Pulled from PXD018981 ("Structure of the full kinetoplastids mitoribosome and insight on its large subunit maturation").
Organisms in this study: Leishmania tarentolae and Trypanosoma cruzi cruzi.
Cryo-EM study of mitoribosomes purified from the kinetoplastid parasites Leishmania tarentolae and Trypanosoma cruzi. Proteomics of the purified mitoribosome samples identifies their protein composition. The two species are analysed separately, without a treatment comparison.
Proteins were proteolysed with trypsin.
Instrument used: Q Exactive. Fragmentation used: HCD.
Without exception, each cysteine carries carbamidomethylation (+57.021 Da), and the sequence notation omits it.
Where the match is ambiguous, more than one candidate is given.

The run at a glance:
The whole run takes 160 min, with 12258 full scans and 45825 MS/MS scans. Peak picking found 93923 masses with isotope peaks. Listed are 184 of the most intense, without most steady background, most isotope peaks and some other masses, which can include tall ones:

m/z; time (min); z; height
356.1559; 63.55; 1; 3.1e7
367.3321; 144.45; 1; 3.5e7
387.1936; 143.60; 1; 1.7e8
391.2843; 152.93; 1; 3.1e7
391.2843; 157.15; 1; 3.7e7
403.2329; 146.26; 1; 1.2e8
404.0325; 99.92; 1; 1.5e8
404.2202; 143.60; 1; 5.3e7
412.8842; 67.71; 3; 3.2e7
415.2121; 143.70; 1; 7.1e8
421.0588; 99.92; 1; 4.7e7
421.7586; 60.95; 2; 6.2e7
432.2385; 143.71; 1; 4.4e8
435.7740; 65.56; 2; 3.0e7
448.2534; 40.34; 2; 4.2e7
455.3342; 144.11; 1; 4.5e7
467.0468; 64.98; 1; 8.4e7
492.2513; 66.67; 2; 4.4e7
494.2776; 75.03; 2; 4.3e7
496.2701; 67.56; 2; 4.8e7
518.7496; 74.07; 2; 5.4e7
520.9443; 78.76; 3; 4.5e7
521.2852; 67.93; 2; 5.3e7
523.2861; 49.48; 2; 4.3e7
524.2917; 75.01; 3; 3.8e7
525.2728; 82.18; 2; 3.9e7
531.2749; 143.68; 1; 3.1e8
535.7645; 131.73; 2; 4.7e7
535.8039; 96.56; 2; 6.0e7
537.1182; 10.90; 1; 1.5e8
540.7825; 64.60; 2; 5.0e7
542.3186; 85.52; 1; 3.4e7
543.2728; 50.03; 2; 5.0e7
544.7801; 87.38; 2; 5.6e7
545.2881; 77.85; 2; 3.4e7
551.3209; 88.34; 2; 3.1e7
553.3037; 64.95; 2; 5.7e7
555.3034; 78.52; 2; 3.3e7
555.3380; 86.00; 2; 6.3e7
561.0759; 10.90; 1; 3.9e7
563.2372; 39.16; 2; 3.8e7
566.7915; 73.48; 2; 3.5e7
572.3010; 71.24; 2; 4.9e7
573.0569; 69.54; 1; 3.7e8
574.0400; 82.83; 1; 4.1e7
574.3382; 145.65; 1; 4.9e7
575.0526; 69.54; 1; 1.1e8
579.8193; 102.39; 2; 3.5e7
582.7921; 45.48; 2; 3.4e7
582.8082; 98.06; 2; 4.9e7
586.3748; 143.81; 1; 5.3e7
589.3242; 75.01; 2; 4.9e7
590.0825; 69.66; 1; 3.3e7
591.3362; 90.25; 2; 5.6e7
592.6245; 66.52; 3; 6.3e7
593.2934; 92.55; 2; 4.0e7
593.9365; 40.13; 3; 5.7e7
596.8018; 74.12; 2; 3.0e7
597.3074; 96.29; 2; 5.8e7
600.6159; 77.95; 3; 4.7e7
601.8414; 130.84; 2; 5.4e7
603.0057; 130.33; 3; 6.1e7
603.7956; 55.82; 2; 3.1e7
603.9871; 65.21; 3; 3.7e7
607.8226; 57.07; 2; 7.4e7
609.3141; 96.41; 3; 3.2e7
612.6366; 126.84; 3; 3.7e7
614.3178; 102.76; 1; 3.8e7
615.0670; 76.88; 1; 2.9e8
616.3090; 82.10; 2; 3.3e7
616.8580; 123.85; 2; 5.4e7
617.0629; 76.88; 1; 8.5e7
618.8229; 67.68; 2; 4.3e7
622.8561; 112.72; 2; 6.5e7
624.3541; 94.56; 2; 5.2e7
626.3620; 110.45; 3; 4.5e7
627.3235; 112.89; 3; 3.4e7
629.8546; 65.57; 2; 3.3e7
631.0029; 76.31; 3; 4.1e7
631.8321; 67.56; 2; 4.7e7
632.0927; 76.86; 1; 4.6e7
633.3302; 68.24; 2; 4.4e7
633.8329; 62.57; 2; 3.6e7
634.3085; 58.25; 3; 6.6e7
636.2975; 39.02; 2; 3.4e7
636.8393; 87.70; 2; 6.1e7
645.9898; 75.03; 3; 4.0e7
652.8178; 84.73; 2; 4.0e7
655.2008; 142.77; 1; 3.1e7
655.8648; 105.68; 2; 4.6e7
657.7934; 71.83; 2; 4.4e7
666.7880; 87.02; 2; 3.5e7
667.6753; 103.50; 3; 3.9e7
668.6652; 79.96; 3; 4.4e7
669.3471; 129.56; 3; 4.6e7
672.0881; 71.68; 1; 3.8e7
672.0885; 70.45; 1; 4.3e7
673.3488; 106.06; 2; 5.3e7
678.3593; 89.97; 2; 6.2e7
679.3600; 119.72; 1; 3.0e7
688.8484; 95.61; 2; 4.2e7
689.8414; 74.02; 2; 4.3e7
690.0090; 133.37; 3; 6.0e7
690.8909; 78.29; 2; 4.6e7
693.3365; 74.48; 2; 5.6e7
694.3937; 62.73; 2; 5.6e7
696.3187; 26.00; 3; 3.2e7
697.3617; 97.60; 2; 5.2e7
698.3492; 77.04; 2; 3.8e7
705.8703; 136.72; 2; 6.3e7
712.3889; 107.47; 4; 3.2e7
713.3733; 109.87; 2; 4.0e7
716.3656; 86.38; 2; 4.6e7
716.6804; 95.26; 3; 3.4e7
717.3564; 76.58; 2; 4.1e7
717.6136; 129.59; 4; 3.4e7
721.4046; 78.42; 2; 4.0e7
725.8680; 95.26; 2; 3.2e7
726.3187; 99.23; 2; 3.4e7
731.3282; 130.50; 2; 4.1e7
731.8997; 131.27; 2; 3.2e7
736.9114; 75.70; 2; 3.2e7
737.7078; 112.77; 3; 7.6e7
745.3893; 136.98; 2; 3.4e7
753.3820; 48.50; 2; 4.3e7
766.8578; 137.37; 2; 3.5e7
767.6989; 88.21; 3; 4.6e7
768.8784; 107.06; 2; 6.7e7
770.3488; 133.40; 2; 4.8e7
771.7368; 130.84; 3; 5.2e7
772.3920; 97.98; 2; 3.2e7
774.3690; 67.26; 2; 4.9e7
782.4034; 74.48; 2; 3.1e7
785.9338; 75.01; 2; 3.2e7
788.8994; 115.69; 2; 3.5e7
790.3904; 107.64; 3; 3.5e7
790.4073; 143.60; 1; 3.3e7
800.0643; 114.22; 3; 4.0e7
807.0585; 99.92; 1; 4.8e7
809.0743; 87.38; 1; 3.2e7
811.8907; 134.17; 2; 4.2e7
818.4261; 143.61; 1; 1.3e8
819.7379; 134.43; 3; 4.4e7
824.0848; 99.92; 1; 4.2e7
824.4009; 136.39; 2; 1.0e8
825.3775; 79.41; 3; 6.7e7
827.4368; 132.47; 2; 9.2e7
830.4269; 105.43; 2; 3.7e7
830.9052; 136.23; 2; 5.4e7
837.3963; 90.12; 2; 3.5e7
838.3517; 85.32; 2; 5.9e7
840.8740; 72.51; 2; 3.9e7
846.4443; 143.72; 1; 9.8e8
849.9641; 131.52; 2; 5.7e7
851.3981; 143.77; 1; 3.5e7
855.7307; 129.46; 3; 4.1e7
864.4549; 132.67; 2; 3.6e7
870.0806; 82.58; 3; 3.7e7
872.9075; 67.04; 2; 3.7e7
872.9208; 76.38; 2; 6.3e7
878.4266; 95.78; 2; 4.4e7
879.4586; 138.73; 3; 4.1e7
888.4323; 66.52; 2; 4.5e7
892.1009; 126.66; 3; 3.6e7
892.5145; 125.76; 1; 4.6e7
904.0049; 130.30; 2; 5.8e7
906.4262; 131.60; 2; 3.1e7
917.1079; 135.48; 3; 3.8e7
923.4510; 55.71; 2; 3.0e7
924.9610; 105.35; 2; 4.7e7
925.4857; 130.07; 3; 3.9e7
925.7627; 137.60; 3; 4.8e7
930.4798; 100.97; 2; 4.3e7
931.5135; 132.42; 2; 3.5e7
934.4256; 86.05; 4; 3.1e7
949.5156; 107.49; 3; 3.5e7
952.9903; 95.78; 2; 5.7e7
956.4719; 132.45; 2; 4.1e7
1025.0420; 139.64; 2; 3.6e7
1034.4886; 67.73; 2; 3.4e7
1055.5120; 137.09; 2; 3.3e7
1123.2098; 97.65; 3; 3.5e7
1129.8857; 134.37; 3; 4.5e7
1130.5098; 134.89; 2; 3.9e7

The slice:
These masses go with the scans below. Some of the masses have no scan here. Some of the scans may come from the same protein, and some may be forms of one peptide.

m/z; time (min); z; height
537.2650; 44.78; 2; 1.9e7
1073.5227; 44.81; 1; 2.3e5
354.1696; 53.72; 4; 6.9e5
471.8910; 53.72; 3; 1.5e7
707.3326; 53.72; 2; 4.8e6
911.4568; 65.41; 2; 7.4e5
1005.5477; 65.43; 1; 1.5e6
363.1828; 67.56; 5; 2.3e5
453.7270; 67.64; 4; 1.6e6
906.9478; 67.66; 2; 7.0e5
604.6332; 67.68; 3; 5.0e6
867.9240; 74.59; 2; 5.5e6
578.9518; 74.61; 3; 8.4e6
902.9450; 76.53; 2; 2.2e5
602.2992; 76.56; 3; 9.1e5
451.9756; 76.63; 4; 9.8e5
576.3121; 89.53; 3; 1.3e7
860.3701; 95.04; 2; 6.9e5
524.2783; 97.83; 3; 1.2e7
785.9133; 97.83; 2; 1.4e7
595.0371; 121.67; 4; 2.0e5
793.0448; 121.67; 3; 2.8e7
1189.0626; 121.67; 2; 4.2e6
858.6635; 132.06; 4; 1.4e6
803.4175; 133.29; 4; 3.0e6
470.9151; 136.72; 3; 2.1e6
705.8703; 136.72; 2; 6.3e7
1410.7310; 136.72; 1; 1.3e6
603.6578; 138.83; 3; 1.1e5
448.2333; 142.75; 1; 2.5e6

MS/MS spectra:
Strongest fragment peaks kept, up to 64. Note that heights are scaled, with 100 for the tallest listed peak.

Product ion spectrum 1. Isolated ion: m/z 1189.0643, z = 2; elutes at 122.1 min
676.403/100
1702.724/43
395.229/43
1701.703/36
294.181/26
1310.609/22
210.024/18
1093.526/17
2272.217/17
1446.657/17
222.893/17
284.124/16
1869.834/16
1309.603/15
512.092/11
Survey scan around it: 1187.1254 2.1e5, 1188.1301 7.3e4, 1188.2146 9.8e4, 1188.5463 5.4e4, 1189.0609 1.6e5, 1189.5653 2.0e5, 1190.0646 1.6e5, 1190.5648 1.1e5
Assigned peaks: 294.18 = y2 | 395.23 = y3 | 676.40 = y6 | 1093.53 = y10 | 1309.60 = y12 | 1446.66 = y13 | 1701.70 = b16 | 1869.83 = b18 | 284.12 = internal DPA | 1310.61 = y12 isotope
Likeliest peptide: ASDLGTCILHSEAACDPALTFK
Assignment confidence: very likely, 90%
From: Pentacotripeptide-repeat region of PRORP domain-containing protein (LtaPh_2904451, A0A640KL19)

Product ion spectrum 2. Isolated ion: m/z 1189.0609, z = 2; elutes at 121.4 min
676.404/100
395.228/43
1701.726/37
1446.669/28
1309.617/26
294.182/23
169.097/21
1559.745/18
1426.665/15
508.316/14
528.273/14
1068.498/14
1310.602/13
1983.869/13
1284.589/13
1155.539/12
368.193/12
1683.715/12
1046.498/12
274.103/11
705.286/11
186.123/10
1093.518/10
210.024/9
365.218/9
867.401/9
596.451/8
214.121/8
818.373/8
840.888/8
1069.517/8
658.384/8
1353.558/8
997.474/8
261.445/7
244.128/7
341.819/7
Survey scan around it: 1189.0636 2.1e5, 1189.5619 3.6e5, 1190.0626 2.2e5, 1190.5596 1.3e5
The same precursor as scan 1. The peaks in common include that scan's b16, y2, y3, y6, y12 and y13.
Assigned peaks: 294.18 = y2 | 395.23 = y3 | 508.32 = y4 | 676.40 = y6 | 1309.62 = y12 | 1446.67 = y13 | 1559.75 = y14 | 274.10 = b3 | 705.29 = b7 | 818.37 = b8 | 1155.54 = b11 | 1284.59 = b12 | 1426.67 = b14 | 1701.73 = b16 | 658.38 = y6-H2O | 1683.72 = b16-H2O | 169.10 = internal PA
Likeliest peptide: ASDLGTCILHSEAACDPALTFK
Assignment confidence: near certain, 99%
From: Pentacotripeptide-repeat region of PRORP domain-containing protein (LtaPh_2904451, A0A640KL19)

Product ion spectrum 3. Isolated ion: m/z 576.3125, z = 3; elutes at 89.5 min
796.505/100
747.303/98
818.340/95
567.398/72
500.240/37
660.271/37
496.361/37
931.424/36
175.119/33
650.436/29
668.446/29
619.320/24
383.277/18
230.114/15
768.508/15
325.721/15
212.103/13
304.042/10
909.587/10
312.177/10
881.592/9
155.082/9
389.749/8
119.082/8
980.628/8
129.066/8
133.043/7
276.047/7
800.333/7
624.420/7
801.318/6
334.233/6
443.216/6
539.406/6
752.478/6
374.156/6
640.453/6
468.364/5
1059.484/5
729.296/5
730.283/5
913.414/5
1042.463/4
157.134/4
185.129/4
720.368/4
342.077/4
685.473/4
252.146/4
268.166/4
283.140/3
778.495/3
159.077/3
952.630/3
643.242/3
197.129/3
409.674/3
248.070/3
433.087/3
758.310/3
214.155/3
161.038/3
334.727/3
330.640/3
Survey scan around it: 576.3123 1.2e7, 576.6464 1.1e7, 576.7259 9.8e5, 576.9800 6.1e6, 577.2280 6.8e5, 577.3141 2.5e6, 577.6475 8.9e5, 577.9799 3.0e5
Assigned peaks: 175.12 = y1 | 312.18 = y2 | 443.22 = y3 | 500.24 = y4 | 660.27 = y5 | 330.64 = y5++ | 747.30 = y6 | 374.16 = y6++ | 818.34 = y7 | 409.67 = y7++ | 931.42 = y8 | 1059.48 = y9 | 383.28 = b3 | 496.36 = b4 | 567.40 = b5 | 668.45 = b6 | 334.73 = b6++ | 796.51 = b7 | 909.59 = b8 | 980.63 = b9 | 643.24 = y5-NH3 | 729.30 = y6-H2O | 730.28 = y6-NH3 | 800.33 = y7-H2O | 801.32 = y7-NH3 | 913.41 = y8-H2O | 1042.46 = y9-NH3 | 720.37 = y13-H2O++ | 650.44 = b6-H2O | 325.72 = b6-H2O++ | 778.50 = b7-H2O | 389.75 = b7-H2O++ | 468.36 = a4 | 539.41 = a5 | 640.45 = a6 | 768.51 = a7 | 881.59 = a8 | 952.63 = a9 | 157.13 = internal LA-CO | 159.08 = internal AS | 185.13 = internal LA | 212.10 = internal TQ-H2O | 230.11 = internal TQ | 248.07 = internal SC | 133.04 = imm C(cam)
Likeliest peptide: RLLLATQLASCGMHR
Assignment confidence: near certain, 99%
From: Pentacotripeptide-repeat region of PRORP domain-containing protein (LtaPh_2904451, A0A640KL19)

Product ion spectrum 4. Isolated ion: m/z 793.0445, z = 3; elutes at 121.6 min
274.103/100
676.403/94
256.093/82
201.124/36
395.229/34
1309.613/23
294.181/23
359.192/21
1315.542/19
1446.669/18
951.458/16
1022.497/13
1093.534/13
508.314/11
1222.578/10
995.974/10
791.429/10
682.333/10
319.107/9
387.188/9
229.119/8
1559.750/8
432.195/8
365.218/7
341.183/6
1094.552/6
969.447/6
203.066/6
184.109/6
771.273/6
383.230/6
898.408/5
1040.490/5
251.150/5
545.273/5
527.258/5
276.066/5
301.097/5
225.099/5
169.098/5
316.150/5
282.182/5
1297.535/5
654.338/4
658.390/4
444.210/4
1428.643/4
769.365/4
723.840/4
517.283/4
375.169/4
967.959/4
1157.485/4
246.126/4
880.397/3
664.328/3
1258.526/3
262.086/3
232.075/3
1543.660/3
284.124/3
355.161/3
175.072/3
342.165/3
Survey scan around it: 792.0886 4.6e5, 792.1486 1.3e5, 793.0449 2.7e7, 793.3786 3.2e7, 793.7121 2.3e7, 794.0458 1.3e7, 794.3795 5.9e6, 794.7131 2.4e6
The same neutral mass as scan 1, at another charge and at about the same time. Shared peaks include scan 1's y2, y3, y6, y10, y12 and y13.
Assigned peaks: 294.18 = y2 | 395.23 = y3 | 508.31 = y4 | 676.40 = y6 | 791.43 = y7 | 951.46 = y8 | 1022.50 = y9 | 1093.53 = y10 | 1222.58 = y11 | 1309.61 = y12 | 1446.67 = y13 | 723.84 = y13++ | 1559.75 = y14 | 995.97 = y18++ | 769.37 = y21+++ | 274.10 = b3 | 387.19 = b4 | 444.21 = b5 | 658.39 = y6-H2O | 256.09 = b3-H2O | 359.19 = a4 | 169.10 = internal PA | 175.07 = internal SD-CO | 201.12 = internal DL-CO | 203.07 = internal SD | 225.10 = internal HS | 229.12 = internal DL | 232.08 = internal AC | 251.15 = internal LH | 262.09 = internal TC | 276.07 = internal CD | 282.18 = internal PAL | 284.12 = internal DPA | 301.10 = internal GTC-H2O | 316.15 = internal SDL | 319.11 = internal GTC | 375.17 = internal TCI | 383.23 = internal PALT
Likeliest peptide: ASDLGTCILHSEAACDPALTFK
Assignment confidence: near certain, 99%
From: Pentacotripeptide-repeat region of PRORP domain-containing protein (LtaPh_2904451, A0A640KL19)

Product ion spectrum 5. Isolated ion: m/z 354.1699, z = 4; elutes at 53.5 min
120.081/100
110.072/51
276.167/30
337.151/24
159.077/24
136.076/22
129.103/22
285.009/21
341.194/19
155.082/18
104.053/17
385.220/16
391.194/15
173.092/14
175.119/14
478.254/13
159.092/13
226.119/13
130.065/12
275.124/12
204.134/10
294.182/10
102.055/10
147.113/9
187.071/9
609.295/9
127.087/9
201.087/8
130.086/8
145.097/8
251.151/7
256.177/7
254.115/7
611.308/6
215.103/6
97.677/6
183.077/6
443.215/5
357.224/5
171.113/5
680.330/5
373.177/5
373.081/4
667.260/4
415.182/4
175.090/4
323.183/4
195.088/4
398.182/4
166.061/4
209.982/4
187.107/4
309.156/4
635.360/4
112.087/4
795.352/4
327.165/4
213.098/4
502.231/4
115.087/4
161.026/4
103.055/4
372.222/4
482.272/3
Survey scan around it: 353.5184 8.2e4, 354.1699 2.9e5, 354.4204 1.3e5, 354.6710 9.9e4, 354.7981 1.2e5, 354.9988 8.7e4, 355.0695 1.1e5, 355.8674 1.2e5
Assigned peaks: 147.11 = y1 | 204.13 = y2 | 341.19 = y3 | 478.25 = y4 | 609.30 = y5 | 680.33 = y6 | 795.35 = y7 | 398.18 = y7++ | 201.09 = b2 | 373.18 = b4 | 129.10 = y1-H2O | 130.09 = y1-NH3 | 187.11 = y2-NH3 | 323.18 = y3-H2O | 183.08 = b2-H2O | 254.12 = b3-H2O | 502.23 = b5-H2O | 102.06 = a1 | 173.09 = a2 | 159.08 = internal DA-CO | 187.07 = internal DA | 195.09 = internal HG | 215.10 = internal VD | 275.12 = internal HH | 104.05 = imm M | 110.07 = imm H | 120.08 = imm F
Likeliest peptide: EAATFVDAMHHGK
Assignment confidence: near certain, 99%
From: Pentacotripeptide-repeat region of PRORP domain-containing protein (LtaPh_2904451, A0A640KL19)

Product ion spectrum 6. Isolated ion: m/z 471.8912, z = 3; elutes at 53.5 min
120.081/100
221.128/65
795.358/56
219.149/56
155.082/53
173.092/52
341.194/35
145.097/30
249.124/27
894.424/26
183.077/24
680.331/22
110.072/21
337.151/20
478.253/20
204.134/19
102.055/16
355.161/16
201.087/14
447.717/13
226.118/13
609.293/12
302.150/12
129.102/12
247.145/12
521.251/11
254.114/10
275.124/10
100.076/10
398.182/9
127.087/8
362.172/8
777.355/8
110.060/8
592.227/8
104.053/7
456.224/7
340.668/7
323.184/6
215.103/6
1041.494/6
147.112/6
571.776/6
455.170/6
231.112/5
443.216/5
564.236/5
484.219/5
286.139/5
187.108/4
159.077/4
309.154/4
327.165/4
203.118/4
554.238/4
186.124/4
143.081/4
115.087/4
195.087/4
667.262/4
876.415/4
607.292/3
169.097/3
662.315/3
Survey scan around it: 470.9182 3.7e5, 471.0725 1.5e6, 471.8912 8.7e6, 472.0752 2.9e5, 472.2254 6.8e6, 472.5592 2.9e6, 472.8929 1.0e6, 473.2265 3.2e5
Same neutral mass as scan 5, in a different charge state and at about the same time. Recurring here: that scan's y1, y2, y3, y4, y5, y6, y7 and y7++.
Assigned peaks: 147.11 = y1 | 204.13 = y2 | 341.19 = y3 | 478.25 = y4 | 609.29 = y5 | 680.33 = y6 | 340.67 = y6++ | 795.36 = y7 | 398.18 = y7++ | 894.42 = y8 | 447.72 = y8++ | 1041.49 = y9 | 521.25 = y9++ | 571.78 = y10++ | 607.29 = y11++ | 201.09 = b2 | 129.10 = y1-H2O | 186.12 = y2-H2O | 187.11 = y2-NH3 | 323.18 = y3-H2O | 777.36 = y7-H2O | 876.42 = y8-H2O | 183.08 = b2-H2O | 254.11 = b3-H2O | 355.16 = b4-H2O | 102.06 = a1 | 173.09 = a2 | 115.09 = internal AA-CO | 143.08 = internal AA | 195.09 = internal HG | 215.10 = internal VD | 219.15 = internal FV-CO | 221.13 = internal TF-CO | 231.11 = internal TF-H2O | 247.15 = internal FV | 249.12 = internal TF | 275.12 = internal HH | 286.14 = internal VDA | 362.17 = internal FVD | 455.17 = internal DAMH | 104.05 = imm M | 110.07 = imm H | 120.08 = imm F
Likeliest peptide: EAATFVDAMHHGK
Assignment confidence: near certain, 99%
From: Pentacotripeptide-repeat region of PRORP domain-containing protein (LtaPh_2904451, A0A640KL19)

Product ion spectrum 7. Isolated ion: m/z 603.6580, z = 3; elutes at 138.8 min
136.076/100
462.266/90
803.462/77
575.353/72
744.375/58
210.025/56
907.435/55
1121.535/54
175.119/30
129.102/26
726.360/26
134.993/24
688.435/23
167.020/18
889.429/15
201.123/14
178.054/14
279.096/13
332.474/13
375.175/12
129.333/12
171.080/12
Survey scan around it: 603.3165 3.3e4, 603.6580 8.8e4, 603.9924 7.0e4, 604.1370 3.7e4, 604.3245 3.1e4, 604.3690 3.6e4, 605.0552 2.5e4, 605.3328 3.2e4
Assigned peaks: 175.12 = y1 | 462.27 = y4 | 575.35 = y5 | 688.44 = y6 | 803.46 = y7 | 744.38 = b6 | 907.44 = b7 | 1121.54 = b9 | 726.36 = b6-H2O | 889.43 = b7-H2O | 201.12 = internal IS | 279.10 = internal DY | 136.08 = imm Y
Likeliest peptide: ELRVMDYVDLISSLR
Assignment confidence: near certain, 99%
From: Pentacotripeptide-repeat region of PRORP domain-containing protein (LtaPh_2904451, A0A640KL19)

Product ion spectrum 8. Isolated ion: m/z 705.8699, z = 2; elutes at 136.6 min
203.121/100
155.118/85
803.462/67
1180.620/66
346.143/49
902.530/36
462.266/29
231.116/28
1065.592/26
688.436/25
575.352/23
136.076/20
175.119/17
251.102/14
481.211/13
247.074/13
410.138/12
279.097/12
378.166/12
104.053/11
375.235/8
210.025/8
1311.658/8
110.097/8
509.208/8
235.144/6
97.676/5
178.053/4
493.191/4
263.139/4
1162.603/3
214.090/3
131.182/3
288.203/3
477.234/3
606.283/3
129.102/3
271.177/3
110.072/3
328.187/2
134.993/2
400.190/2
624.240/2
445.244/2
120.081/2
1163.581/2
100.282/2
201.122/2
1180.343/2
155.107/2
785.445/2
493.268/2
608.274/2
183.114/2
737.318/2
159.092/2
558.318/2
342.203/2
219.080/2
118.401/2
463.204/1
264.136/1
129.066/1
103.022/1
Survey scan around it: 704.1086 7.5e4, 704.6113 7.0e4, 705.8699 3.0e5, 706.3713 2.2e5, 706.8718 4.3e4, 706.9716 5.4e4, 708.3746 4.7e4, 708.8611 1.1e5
Relative to scan 7, the neutral mass is about 398.23 Da lighter. Recurring here: that scan's y1, y4, y5, y6 and y7. Moved by the same mass: that scan's b6 to 346.14 (b3 here), b7 to 509.21 (b4 here).
Assigned peaks: 175.12 = y1 | 288.20 = y2 | 375.24 = y3 | 462.27 = y4 | 575.35 = y5 | 688.44 = y6 | 803.46 = y7 | 902.53 = y8 | 1065.59 = y9 | 1180.62 = y10 | 1311.66 = y11 | 231.12 = b2 | 346.14 = b3 | 509.21 = b4 | 608.27 = b5 | 271.18 = y2-NH3 | 445.24 = y4-NH3 | 558.32 = y5-NH3 | 785.45 = y7-H2O | 1162.60 = y10-H2O | 203.12 = a2 | 481.21 = a4 | 183.11 = internal IS-H2O | 201.12 = internal IS | 219.08 = internal MD-CO | 235.14 = internal YV-CO | 247.07 = internal MD | 251.10 = internal DY-CO | 263.14 = internal YV | 279.10 = internal DY | 328.19 = internal VDL | 342.20 = internal DLI | 378.17 = internal DYV | 410.14 = internal MDY | 493.19 = internal DYVD | 104.05 = imm M | 136.08 = imm Y
Likeliest peptide: VMDYVDLISSLR
Assignment confidence: near certain, 99%
From: Pentacotripeptide-repeat region of PRORP domain-containing protein (LtaPh_2904451, A0A640KL19)

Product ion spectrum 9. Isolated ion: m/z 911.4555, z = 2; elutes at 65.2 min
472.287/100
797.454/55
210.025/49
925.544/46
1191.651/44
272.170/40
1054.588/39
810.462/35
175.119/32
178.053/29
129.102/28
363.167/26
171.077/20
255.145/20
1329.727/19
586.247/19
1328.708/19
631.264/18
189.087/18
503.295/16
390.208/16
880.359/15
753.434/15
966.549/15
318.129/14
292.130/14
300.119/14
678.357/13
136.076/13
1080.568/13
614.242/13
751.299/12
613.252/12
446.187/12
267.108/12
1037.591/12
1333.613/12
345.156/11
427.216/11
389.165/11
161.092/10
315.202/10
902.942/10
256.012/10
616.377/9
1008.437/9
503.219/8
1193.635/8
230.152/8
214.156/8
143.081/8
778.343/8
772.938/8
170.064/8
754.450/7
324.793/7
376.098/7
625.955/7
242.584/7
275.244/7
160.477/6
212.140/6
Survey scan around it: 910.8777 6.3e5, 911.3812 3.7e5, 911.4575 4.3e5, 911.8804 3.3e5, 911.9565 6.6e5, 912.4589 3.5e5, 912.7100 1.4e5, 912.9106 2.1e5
Assigned peaks: 175.12 = y1 | 272.17 = y2 | 472.29 = y4 | 797.45 = y7 | 925.54 = y8 | 1054.59 = y9 | 1191.65 = y10 | 1328.71 = y11 | 292.13 = b2 | 363.17 = b3 | 631.26 = b5 | 255.15 = y2-NH3 | 345.16 = b3-H2O | 613.25 = b5-H2O | 614.24 = b5-NH3 | 751.30 = b6-NH3 | 1008.44 = b8-NH3 | 1333.61 = b11-NH3 | 902.94 = p-NH3++ | 267.11 = internal HE | 136.08 = imm Y
Likeliest peptide: QYAMHHEKPLDSLPR
Assignment confidence: near certain, 99%
From: Pentacotripeptide-repeat region of PRORP domain-containing protein (LtaPh_2904451, A0A640KL19)

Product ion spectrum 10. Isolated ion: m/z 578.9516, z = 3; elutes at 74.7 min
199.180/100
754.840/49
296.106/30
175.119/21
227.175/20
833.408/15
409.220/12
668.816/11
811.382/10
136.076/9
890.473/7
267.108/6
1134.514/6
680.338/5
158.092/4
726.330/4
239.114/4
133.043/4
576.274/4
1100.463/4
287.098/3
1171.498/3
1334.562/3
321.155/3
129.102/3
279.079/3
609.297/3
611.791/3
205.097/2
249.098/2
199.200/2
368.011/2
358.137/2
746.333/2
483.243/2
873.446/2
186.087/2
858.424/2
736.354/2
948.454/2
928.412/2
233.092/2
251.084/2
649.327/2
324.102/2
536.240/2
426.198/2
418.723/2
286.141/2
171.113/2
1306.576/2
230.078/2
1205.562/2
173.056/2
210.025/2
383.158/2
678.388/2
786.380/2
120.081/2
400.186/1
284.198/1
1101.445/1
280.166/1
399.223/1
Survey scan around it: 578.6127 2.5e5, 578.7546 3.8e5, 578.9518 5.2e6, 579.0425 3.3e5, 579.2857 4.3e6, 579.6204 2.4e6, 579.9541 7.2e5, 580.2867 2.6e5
Assigned peaks: 175.12 = y1 | 409.22 = y3 | 609.30 = y5 | 680.34 = y6 | 418.72 = y7++ | 483.24 = y8++ | 576.27 = y10++ | 611.79 = y11++ | 668.82 = y12++ | 726.33 = y13++ | 754.84 = y14++ | 811.38 = y15++ | 227.18 = b2 | 284.20 = b3 | 399.22 = b4 | 158.09 = y1-NH3 | 321.16 = y2-NH3 | 948.45 = y8-NH3 | 1134.51 = y10-NH3 | 1205.56 = y11-NH3 | 746.33 = y14-NH3++ | 199.18 = a2 | 171.11 = internal LG | 173.06 = internal GD | 186.09 = internal NA | 230.08 = internal DN | 286.14 = internal LGD | 287.10 = internal GDN | 358.14 = internal GDNA | 400.19 = internal LGDN | 136.08 = imm Y
Likeliest peptide: LLGDNAGEERAAEAYR
Assignment confidence: near certain, 99%
From: Pentacotripeptide-repeat region of PRORP domain-containing protein (LtaPh_2904451, A0A640KL19)

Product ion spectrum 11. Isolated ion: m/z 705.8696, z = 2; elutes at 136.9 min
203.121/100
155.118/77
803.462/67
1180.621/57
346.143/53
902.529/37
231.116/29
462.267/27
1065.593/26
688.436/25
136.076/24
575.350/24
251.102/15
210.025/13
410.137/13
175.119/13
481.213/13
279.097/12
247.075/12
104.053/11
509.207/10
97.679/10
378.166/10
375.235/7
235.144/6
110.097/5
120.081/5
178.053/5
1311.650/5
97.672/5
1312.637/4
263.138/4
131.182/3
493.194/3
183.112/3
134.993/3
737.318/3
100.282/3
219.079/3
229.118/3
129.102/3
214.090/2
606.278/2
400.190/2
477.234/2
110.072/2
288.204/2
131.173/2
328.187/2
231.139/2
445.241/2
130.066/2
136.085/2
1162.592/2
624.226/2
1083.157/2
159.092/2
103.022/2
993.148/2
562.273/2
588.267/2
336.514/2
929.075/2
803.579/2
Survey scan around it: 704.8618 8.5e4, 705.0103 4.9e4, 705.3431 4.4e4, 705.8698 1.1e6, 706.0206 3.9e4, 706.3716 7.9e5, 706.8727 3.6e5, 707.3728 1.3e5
The same precursor as scan 8 and at about the same time. Recurring here: that scan's y4, y5, y6, y7, y8, y9, y10 and y11.
Assigned peaks: 175.12 = y1 | 288.20 = y2 | 375.24 = y3 | 462.27 = y4 | 575.35 = y5 | 688.44 = y6 | 803.46 = y7 | 902.53 = y8 | 1065.59 = y9 | 1180.62 = y10 | 1311.65 = y11 | 231.12 = b2 | 346.14 = b3 | 509.21 = b4 | 445.24 = y4-NH3 | 203.12 = a2 | 481.21 = a4 | 219.08 = internal MD-CO | 229.12 = internal DL | 235.14 = internal YV-CO | 247.08 = internal MD | 251.10 = internal DY-CO | 263.14 = internal YV | 279.10 = internal DY | 328.19 = internal VDL | 378.17 = internal DYV | 410.14 = internal MDY | 493.19 = internal DYVD | 104.05 = imm M | 136.08 = imm Y
Likeliest peptide: VMDYVDLISSLR
Assignment confidence: near certain, 99%
From: Pentacotripeptide-repeat region of PRORP domain-containing protein (LtaPh_2904451, A0A640KL19)

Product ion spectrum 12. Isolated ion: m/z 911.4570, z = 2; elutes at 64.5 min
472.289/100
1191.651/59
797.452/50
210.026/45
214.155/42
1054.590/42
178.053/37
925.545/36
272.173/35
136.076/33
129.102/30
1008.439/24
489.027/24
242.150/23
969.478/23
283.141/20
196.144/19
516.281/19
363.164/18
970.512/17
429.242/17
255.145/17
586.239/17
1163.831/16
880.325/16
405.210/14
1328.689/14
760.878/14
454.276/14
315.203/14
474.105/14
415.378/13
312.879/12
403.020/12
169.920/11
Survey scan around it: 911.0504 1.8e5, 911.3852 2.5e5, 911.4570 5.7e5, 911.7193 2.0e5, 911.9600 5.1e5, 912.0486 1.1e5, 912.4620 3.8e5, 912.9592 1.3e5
The same precursor as scan 9. The peaks in common include that scan's b3, y2, y4, y7, y8, y9 and y10.
Assigned peaks: 272.17 = y2 | 472.29 = y4 | 797.45 = y7 | 925.55 = y8 | 1054.59 = y9 | 1191.65 = y10 | 363.16 = b3 | 255.15 = y2-NH3 | 454.28 = y4-H2O | 1008.44 = b8-NH3 | 136.08 = imm Y
Likeliest peptide: QYAMHHEKPLDSLPR
Assignment confidence: near certain, 99%
From: Pentacotripeptide-repeat region of PRORP domain-containing protein (LtaPh_2904451, A0A640KL19)

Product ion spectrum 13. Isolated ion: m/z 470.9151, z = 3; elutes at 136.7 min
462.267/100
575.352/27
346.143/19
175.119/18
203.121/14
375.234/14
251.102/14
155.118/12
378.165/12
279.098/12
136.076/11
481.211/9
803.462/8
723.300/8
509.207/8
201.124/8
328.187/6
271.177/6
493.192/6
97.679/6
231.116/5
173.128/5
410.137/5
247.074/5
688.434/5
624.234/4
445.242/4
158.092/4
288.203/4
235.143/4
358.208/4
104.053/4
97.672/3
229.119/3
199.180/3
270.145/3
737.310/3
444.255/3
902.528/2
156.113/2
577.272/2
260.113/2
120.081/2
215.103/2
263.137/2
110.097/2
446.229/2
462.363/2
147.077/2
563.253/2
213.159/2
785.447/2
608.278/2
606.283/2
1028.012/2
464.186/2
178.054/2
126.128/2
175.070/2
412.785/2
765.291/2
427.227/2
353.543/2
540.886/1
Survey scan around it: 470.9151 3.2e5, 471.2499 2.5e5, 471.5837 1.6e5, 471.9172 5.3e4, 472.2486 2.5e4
The same neutral mass as scan 11, in a different charge state and at about the same time. Shared peaks include scan 11's y1, y2, y3, y4, y5, y6, y7 and y8.
Assigned peaks: 175.12 = y1 | 288.20 = y2 | 375.23 = y3 | 462.27 = y4 | 575.35 = y5 | 688.43 = y6 | 803.46 = y7 | 902.53 = y8 | 231.12 = b2 | 346.14 = b3 | 509.21 = b4 | 608.28 = b5 | 723.30 = b6 | 158.09 = y1-NH3 | 271.18 = y2-NH3 | 358.21 = y3-NH3 | 444.26 = y4-H2O | 445.24 = y4-NH3 | 785.45 = y7-H2O | 203.12 = a2 | 481.21 = a4 | 147.08 = internal SS-CO | 173.13 = internal IS-CO | 175.07 = internal SS | 201.12 = internal IS | 215.10 = internal VD | 229.12 = internal DL | 235.14 = internal YV-CO | 247.07 = internal MD | 251.10 = internal DY-CO | 263.14 = internal YV | 279.10 = internal DY | 328.19 = internal VDL | 378.17 = internal DYV | 410.14 = internal MDY | 493.19 = internal DYVD | 104.05 = imm M | 136.08 = imm Y
Likeliest peptide: VMDYVDLISSLR
Assignment confidence: near certain, 99%
From: Pentacotripeptide-repeat region of PRORP domain-containing protein (LtaPh_2904451, A0A640KL19)

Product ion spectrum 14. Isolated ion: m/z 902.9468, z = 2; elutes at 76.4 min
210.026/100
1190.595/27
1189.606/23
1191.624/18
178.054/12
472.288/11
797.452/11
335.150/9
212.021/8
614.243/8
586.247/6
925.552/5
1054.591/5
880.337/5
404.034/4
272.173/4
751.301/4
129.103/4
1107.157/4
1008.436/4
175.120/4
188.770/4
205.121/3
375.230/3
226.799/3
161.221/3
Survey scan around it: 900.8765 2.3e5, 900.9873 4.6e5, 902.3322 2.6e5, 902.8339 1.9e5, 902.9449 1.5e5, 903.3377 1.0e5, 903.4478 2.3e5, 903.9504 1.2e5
Compared with scan 9, this peptide measures about 17.02 Da lighter. Shared peaks include that scan's y1, y2, y4, y7, y8 and y9. Shifted by that mass: that scan's b5 to 614.24.
Assigned peaks: 175.12 = y1 | 272.17 = y2 | 472.29 = y4 | 797.45 = y7 | 925.55 = y8 | 1054.59 = y9 | 614.24 = b5 | 751.30 = b6 | 880.34 = b7 | 1008.44 = b8 | 586.25 = a5
Likeliest peptide: [-17.0265]-QYAMHHEKPLDSLPR
Assignment confidence: near certain, 99%
From: Pentacotripeptide-repeat region of PRORP domain-containing protein (LtaPh_2904451, A0A640KL19)

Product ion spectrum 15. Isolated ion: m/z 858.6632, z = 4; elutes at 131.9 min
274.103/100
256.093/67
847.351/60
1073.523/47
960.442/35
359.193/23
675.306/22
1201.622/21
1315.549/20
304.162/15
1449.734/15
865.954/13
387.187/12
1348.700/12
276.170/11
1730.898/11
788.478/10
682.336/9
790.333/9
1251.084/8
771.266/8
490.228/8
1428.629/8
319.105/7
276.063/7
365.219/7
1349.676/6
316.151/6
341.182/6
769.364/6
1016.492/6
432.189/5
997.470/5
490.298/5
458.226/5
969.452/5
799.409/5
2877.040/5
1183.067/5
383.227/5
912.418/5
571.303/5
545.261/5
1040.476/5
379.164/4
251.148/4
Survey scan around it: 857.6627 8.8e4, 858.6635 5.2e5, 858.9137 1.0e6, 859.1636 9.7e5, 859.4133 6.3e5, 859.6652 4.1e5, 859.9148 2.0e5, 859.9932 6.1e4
Relative to scan 1, this peptide measures about 1054.51 Da heavier. Moved by the same mass: that scan's y2 to 1348.70 (y12 here), y3 to 1449.73 (y13 here), y6 to 1730.90 (y16 here).
Assigned peaks: 304.16 = y2 | 490.23 = y4 | 675.31 = y6 | 790.33 = y7 | 847.35 = y8 | 960.44 = y9 | 1073.52 = y10 | 1201.62 = y11 | 1348.70 = y12 | 1449.73 = y13 | 1730.90 = y16 | 865.95 = y16++ | 1251.08 = y23++ | 274.10 = b3 | 387.19 = b4 | 545.26 = b6 | 256.09 = b3-H2O | 359.19 = a4 | 276.06 = internal CD | 276.17 = internal FK | 316.15 = internal SDL | 319.11 = internal GTC | 383.23 = internal PALT | 432.19 = internal LGTC
Likeliest peptide: ASDLGTCILHSEAACDPALTFKLLGDNAGEER
Assignment confidence: very likely, 90%
From: Pentacotripeptide-repeat region of PRORP domain-containing protein (LtaPh_2904451, A0A640KL19)

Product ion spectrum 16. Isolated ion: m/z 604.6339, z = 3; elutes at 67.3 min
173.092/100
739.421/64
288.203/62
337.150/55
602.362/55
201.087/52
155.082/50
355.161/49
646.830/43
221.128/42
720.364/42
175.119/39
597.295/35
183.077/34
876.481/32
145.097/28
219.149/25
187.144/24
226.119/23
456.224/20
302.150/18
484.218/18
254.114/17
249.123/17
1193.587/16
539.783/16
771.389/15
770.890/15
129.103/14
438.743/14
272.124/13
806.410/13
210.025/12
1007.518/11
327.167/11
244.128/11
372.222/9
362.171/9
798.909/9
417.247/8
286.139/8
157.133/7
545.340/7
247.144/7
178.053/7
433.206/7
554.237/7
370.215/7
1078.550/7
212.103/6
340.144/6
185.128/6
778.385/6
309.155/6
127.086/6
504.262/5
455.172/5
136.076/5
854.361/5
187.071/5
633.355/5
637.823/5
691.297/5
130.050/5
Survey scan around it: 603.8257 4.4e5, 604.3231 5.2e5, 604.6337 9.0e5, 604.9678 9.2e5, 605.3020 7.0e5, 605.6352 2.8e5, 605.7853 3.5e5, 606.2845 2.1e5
Relative to scan 6, the neutral mass is about 398.23 Da heavier. Shared peaks include scan 6's b2. Moved by the same mass: that scan's y1 to 545.34 (y4 here), y2 to 602.36 (y5 here), y3 to 739.42 (y6 here), y4 to 876.48 (y7 here), y5 to 1007.52 (y8 here).
Assigned peaks: 175.12 = y1 | 288.20 = y2 | 417.25 = y3 | 545.34 = y4 | 602.36 = y5 | 739.42 = y6 | 370.22 = y6++ | 876.48 = y7 | 438.74 = y7++ | 1007.52 = y8 | 504.26 = y8++ | 1078.55 = y9 | 539.78 = y9++ | 1193.59 = y10 | 597.30 = y10++ | 646.83 = y11++ | 720.36 = y12++ | 770.89 = y13++ | 806.41 = y14++ | 201.09 = b2 | 272.12 = b3 | 637.82 = y11-H2O++ | 183.08 = b2-H2O | 254.11 = b3-H2O | 355.16 = b4-H2O | 173.09 = a2 | 244.13 = a3 | 187.07 = internal DA | 219.15 = internal FV-CO | 221.13 = internal TF-CO | 247.14 = internal FV | 249.12 = internal TF | 286.14 = internal VDA | 340.14 = internal AMH | 362.17 = internal FVD | 433.21 = internal FVDA | 455.17 = internal DAMH | 771.39 = y13++ isotope
Likeliest peptide: EAATFVDAMHHGKELR
Assignment confidence: near certain, 99%
From: Pentacotripeptide-repeat region of PRORP domain-containing protein (LtaPh_2904451, A0A640KL19)

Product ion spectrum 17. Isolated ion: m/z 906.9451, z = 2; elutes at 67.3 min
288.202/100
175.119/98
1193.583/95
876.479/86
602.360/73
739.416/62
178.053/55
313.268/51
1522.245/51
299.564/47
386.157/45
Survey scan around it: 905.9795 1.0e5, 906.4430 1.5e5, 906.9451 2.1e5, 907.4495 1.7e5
Assigned peaks: 175.12 = y1 | 288.20 = y2 | 602.36 = y5 | 739.42 = y6 | 876.48 = y7 | 1193.58 = y10
Likeliest peptide: EAATFVDAMHHGKELR selected as M+1
Assignment confidence: very likely, 90%
From: Pentacotripeptide-repeat region of PRORP domain-containing protein (LtaPh_2904451, A0A640KL19)

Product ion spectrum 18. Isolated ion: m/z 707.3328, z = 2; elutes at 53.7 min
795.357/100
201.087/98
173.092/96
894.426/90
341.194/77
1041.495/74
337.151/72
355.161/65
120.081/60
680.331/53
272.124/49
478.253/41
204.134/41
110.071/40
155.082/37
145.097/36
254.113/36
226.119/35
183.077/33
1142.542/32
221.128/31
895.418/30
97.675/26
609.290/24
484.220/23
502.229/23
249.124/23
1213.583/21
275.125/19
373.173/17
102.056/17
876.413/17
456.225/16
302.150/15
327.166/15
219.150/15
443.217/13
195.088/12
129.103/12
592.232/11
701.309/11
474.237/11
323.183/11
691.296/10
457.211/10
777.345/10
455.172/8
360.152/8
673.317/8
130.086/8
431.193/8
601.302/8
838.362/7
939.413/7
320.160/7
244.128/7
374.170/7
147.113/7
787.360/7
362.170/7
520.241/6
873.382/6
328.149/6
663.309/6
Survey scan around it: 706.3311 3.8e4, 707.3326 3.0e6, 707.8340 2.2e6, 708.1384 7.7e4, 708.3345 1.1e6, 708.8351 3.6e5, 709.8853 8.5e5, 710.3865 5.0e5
The same neutral mass as scan 5, at another charge and at about the same time. The peaks in common include scan 5's b4, y1, y2, y3, y4, y5, y6 and y7.
Assigned peaks: 147.11 = y1 | 204.13 = y2 | 341.19 = y3 | 478.25 = y4 | 609.29 = y5 | 680.33 = y6 | 795.36 = y7 | 894.43 = y8 | 1041.50 = y9 | 1142.54 = y10 | 1213.58 = y11 | 201.09 = b2 | 272.12 = b3 | 373.17 = b4 | 520.24 = b5 | 129.10 = y1-H2O | 130.09 = y1-NH3 | 323.18 = y3-H2O | 663.31 = y6-NH3 | 777.35 = y7-H2O | 876.41 = y8-H2O | 183.08 = b2-H2O | 254.11 = b3-H2O | 355.16 = b4-H2O | 502.23 = b5-H2O | 601.30 = b6-H2O | 787.36 = b8-H2O | 102.06 = a1 | 173.09 = a2 | 244.13 = a3 | 195.09 = internal HG | 221.13 = internal TF-CO | 249.12 = internal TF | 275.13 = internal HH | 302.15 = internal ATF-H2O | 320.16 = internal ATF | 362.17 = internal FVD | 455.17 = internal DAMH | 110.07 = imm H | 120.08 = imm F
Likeliest peptide: EAATFVDAMHHGK
Assignment confidence: near certain, 99%
From: Pentacotripeptide-repeat region of PRORP domain-containing protein (LtaPh_2904451, A0A640KL19)

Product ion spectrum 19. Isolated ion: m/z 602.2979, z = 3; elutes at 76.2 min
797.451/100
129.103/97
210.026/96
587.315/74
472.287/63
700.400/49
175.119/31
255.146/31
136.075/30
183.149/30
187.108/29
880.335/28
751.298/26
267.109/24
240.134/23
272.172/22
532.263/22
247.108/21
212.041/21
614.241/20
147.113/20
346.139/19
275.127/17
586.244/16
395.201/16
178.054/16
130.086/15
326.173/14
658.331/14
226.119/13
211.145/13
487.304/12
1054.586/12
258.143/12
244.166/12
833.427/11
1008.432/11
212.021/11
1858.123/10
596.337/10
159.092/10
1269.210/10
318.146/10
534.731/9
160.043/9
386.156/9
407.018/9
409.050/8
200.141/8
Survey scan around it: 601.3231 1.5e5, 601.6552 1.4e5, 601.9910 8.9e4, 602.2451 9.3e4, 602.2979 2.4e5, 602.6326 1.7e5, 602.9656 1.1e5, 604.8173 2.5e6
The same neutral mass as scan 14, at another charge and at about the same time. The peaks in common include scan 14's b6, b7, b8, y1, y2, y4, y7 and y9.
Assigned peaks: 175.12 = y1 | 272.17 = y2 | 472.29 = y4 | 587.32 = y5 | 700.40 = y6 | 797.45 = y7 | 1054.59 = y9 | 346.14 = b3 | 614.24 = b5 | 751.30 = b6 | 880.34 = b7 | 1008.43 = b8 | 255.15 = y2-NH3 | 247.11 = a2 | 318.15 = a3 | 586.24 = a5 | 183.15 = internal PL-CO | 211.15 = internal PL | 240.13 = internal EK-H2O | 258.14 = internal EK | 267.11 = internal HE | 275.13 = internal HH | 326.17 = internal PLD | 395.20 = internal HEK | 532.26 = internal HHEK | 136.08 = imm Y
Likeliest peptide: [-17.0265]-QYAMHHEKPLDSLPR
Assignment confidence: near certain, 99%
From: Pentacotripeptide-repeat region of PRORP domain-containing protein (LtaPh_2904451, A0A640KL19)

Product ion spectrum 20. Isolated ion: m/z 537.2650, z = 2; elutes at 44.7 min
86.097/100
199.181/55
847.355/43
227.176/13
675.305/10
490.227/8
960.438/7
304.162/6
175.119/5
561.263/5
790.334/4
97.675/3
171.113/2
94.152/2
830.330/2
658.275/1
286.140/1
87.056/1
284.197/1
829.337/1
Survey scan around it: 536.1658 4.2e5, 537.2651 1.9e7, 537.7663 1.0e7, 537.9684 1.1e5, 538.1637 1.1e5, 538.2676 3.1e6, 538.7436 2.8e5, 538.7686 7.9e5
Relative to scan 10, this peptide measures about 661.32 Da lighter. Recurring here: that scan's b2, b3 and y1.
Assigned peaks: 175.12 = y1 | 304.16 = y2 | 490.23 = y4 | 561.26 = y5 | 675.31 = y6 | 790.33 = y7 | 847.36 = y8 | 960.44 = y9 | 227.18 = b2 | 284.20 = b3 | 658.28 = y6-NH3 | 829.34 = y8-H2O | 830.33 = y8-NH3 | 199.18 = a2 | 171.11 = internal LG | 286.14 = internal LGD | 86.10 = imm L/I | 87.06 = imm N
Likeliest peptide: LLGDNAGEER
Assignment confidence: near certain, 99%
From: Pentacotripeptide-repeat region of PRORP domain-containing protein (LtaPh_2904451, A0A640KL19)

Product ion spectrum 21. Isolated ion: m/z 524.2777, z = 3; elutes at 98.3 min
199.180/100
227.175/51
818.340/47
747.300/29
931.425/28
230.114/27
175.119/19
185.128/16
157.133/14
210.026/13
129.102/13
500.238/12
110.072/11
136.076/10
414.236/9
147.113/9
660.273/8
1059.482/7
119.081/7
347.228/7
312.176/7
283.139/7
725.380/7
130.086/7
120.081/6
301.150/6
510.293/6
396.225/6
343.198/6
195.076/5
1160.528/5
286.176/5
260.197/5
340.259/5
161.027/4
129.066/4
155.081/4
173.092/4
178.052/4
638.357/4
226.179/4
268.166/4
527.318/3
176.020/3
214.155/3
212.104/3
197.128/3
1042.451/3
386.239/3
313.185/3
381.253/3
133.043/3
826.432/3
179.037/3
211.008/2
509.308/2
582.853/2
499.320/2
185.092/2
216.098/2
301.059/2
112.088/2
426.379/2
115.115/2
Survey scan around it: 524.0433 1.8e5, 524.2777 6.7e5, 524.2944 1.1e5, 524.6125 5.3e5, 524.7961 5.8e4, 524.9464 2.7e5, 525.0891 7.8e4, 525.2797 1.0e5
Relative to scan 3, this peptide measures about 156.10 Da lighter. Shared peaks include that scan's y1, y2, y4, y5, y6, y7, y8 and y9. Moved by the same mass: that scan's b3 to 227.18 (b2 here), b4 to 340.26 (b3 here).
Assigned peaks: 175.12 = y1 | 312.18 = y2 | 500.24 = y4 | 660.27 = y5 | 747.30 = y6 | 818.34 = y7 | 931.43 = y8 | 1059.48 = y9 | 1160.53 = y10 | 227.18 = b2 | 340.26 = b3 | 1042.45 = y9-NH3 | 199.18 = a2 | 155.08 = internal AT-H2O | 157.13 = internal LA-CO | 173.09 = internal AT | 185.13 = internal LA | 212.10 = internal TQ-H2O | 230.11 = internal TQ | 268.17 = internal LAT-H2O | 283.14 = internal ATQ-H2O | 286.18 = internal LAT | 301.15 = internal ATQ | 313.19 = internal QLA | 343.20 = internal TQL | 414.24 = internal LATQ | 110.07 = imm H | 112.09 = imm R-NH3 | 133.04 = imm C(cam)
Likeliest peptide: LLLATQLASCGMHR
Assignment confidence: near certain, 99%
From: Pentacotripeptide-repeat region of PRORP domain-containing protein (LtaPh_2904451, A0A640KL19)
Likely co-fragmented peptide: FRVRPLLAGEQTSQYSLK, 4+, precursor 524.04. Ions: 147.11 = y1 | 260.20 = y2 | 347.23 = y3 | 510.29 = y4 | 725.38 = y6 | 826.43 = y7

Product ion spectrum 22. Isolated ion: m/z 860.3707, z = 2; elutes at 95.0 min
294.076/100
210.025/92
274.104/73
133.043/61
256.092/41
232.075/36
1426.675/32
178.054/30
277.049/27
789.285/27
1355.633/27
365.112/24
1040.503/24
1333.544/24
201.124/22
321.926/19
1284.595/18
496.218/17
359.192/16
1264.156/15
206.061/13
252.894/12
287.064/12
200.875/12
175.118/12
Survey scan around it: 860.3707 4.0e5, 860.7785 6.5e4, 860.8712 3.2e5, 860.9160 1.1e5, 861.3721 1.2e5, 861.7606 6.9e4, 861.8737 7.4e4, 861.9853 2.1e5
Compared with scan 2, the neutral mass is about 657.38 Da lighter. The peaks in common include that scan's b3, b12 and b14. Moved by the same mass: that scan's y13 to 789.29 (y7 here).
Assigned peaks: 294.08 = y2 | 365.11 = y3 | 789.29 = y7 | 1333.54 = y12 | 274.10 = b3 | 1284.60 = b12 | 1355.63 = b13 | 1426.68 = b14 | 256.09 = b3-H2O | 232.08 = internal AC | 133.04 = imm C(cam)
Likeliest peptide: ASDLGTCILHSEAACD
Assignment confidence: very likely, 90%
From: Pentacotripeptide-repeat region of PRORP domain-containing protein (LtaPh_2904451, A0A640KL19)

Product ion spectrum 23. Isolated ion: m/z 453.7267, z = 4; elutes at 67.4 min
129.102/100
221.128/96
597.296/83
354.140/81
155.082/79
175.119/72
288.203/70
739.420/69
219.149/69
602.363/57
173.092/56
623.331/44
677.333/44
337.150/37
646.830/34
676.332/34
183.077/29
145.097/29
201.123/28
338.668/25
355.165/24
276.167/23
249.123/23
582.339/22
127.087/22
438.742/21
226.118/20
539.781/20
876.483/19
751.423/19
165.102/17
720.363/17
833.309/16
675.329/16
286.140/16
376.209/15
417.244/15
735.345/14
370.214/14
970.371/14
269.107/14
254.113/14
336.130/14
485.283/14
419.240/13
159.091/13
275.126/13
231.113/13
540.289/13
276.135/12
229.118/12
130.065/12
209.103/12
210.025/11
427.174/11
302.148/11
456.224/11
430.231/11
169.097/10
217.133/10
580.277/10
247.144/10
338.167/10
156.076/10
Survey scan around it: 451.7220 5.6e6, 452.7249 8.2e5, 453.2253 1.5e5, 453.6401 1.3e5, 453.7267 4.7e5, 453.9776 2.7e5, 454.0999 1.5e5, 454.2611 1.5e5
The same neutral mass as scan 16, at another charge and at about the same time. Shared peaks include that scan's y6, y6++, y7, y7++, y9++, y10++, y11++ and y12++.
Assigned peaks: 175.12 = y1 | 288.20 = y2 | 417.24 = y3 | 602.36 = y5 | 739.42 = y6 | 370.21 = y6++ | 247.14 = y6+++ | 876.48 = y7 | 438.74 = y7++ | 539.78 = y9++ | 597.30 = y10++ | 646.83 = y11++ | 720.36 = y12++ | 430.23 = y7-NH3++ | 183.08 = b2-H2O | 254.11 = b3-H2O | 355.17 = b4-H2O | 173.09 = a2 | 286.14 = internal VDA
Likeliest peptide: EAATFVDAMHHGKELR
Assignment confidence: near certain, 99%
From: Pentacotripeptide-repeat region of PRORP domain-containing protein (LtaPh_2904451, A0A640KL19)

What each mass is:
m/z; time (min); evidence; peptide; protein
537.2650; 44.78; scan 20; LLGDNAGEER; Pentacotripeptide-repeat region of PRORP domain-containing protein (A0A640KL19)
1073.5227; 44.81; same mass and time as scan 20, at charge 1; LLGDNAGEER; Pentacotripeptide-repeat region of PRORP domain-containing protein (A0A640KL19)
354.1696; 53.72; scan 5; EAATFVDAMHHGK; Pentacotripeptide-repeat region of PRORP domain-containing protein (A0A640KL19)
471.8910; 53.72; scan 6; EAATFVDAMHHGK; Pentacotripeptide-repeat region of PRORP domain-containing protein (A0A640KL19)
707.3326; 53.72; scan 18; EAATFVDAMHHGK; Pentacotripeptide-repeat region of PRORP domain-containing protein (A0A640KL19)
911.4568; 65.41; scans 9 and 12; QYAMHHEKPLDSLPR; Pentacotripeptide-repeat region of PRORP domain-containing protein (A0A640KL19)
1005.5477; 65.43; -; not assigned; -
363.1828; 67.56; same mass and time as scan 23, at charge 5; EAATFVDAMHHGKELR; Pentacotripeptide-repeat region of PRORP domain-containing protein (A0A640KL19)
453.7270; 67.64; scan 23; EAATFVDAMHHGKELR; Pentacotripeptide-repeat region of PRORP domain-containing protein (A0A640KL19)
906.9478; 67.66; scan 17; EAATFVDAMHHGKELR selected as M+1; Pentacotripeptide-repeat region of PRORP domain-containing protein (A0A640KL19)
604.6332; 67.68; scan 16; EAATFVDAMHHGKELR; Pentacotripeptide-repeat region of PRORP domain-containing protein (A0A640KL19)
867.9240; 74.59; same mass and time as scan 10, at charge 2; LLGDNAGEERAAEAYR; Pentacotripeptide-repeat region of PRORP domain-containing protein (A0A640KL19)
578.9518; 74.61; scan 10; LLGDNAGEERAAEAYR; Pentacotripeptide-repeat region of PRORP domain-containing protein (A0A640KL19)
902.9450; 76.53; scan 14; [-17.0265]-QYAMHHEKPLDSLPR; Pentacotripeptide-repeat region of PRORP domain-containing protein (A0A640KL19)
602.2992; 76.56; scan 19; [-17.0265]-QYAMHHEKPLDSLPR; Pentacotripeptide-repeat region of PRORP domain-containing protein (A0A640KL19)
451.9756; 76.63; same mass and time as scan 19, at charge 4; [-17.0265]-QYAMHHEKPLDSLPR; Pentacotripeptide-repeat region of PRORP domain-containing protein (A0A640KL19)
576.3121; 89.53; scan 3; RLLLATQLASCGMHR; Pentacotripeptide-repeat region of PRORP domain-containing protein (A0A640KL19)
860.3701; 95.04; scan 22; ASDLGTCILHSEAACD; Pentacotripeptide-repeat region of PRORP domain-containing protein (A0A640KL19)
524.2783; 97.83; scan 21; LLLATQLASCGMHR; Pentacotripeptide-repeat region of PRORP domain-containing protein (A0A640KL19)
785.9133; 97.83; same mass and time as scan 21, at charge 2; LLLATQLASCGMHR; Pentacotripeptide-repeat region of PRORP domain-containing protein (A0A640KL19)
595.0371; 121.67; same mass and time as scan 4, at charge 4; ASDLGTCILHSEAACDPALTFK; Pentacotripeptide-repeat region of PRORP domain-containing protein (A0A640KL19)
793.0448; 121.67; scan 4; ASDLGTCILHSEAACDPALTFK; Pentacotripeptide-repeat region of PRORP domain-containing protein (A0A640KL19)
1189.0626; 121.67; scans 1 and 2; ASDLGTCILHSEAACDPALTFK; Pentacotripeptide-repeat region of PRORP domain-containing protein (A0A640KL19)
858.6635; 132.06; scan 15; ASDLGTCILHSEAACDPALTFKLLGDNAGEER; Pentacotripeptide-repeat region of PRORP domain-containing protein (A0A640KL19)
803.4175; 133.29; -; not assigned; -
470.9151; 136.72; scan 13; VMDYVDLISSLR; Pentacotripeptide-repeat region of PRORP domain-containing protein (A0A640KL19)
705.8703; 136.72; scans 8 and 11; VMDYVDLISSLR; Pentacotripeptide-repeat region of PRORP domain-containing protein (A0A640KL19)
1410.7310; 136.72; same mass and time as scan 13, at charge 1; VMDYVDLISSLR; Pentacotripeptide-repeat region of PRORP domain-containing protein (A0A640KL19)
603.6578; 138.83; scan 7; ELRVMDYVDLISSLR; Pentacotripeptide-repeat region of PRORP domain-containing protein (A0A640KL19)
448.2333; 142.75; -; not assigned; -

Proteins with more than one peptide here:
- Scans 1, 2, 3, 4, 5, 6, 7, 8, 9, 10, 11, 12, 13, 14, 15, 16, 17, 18, 19, 20, 21, 22 and 23: 12 peptides of Pentacotripeptide-repeat region of PRORP domain-containing protein (LtaPh_2904451, A0A640KL19). These scans cover residues 73-168 of its 564 residues.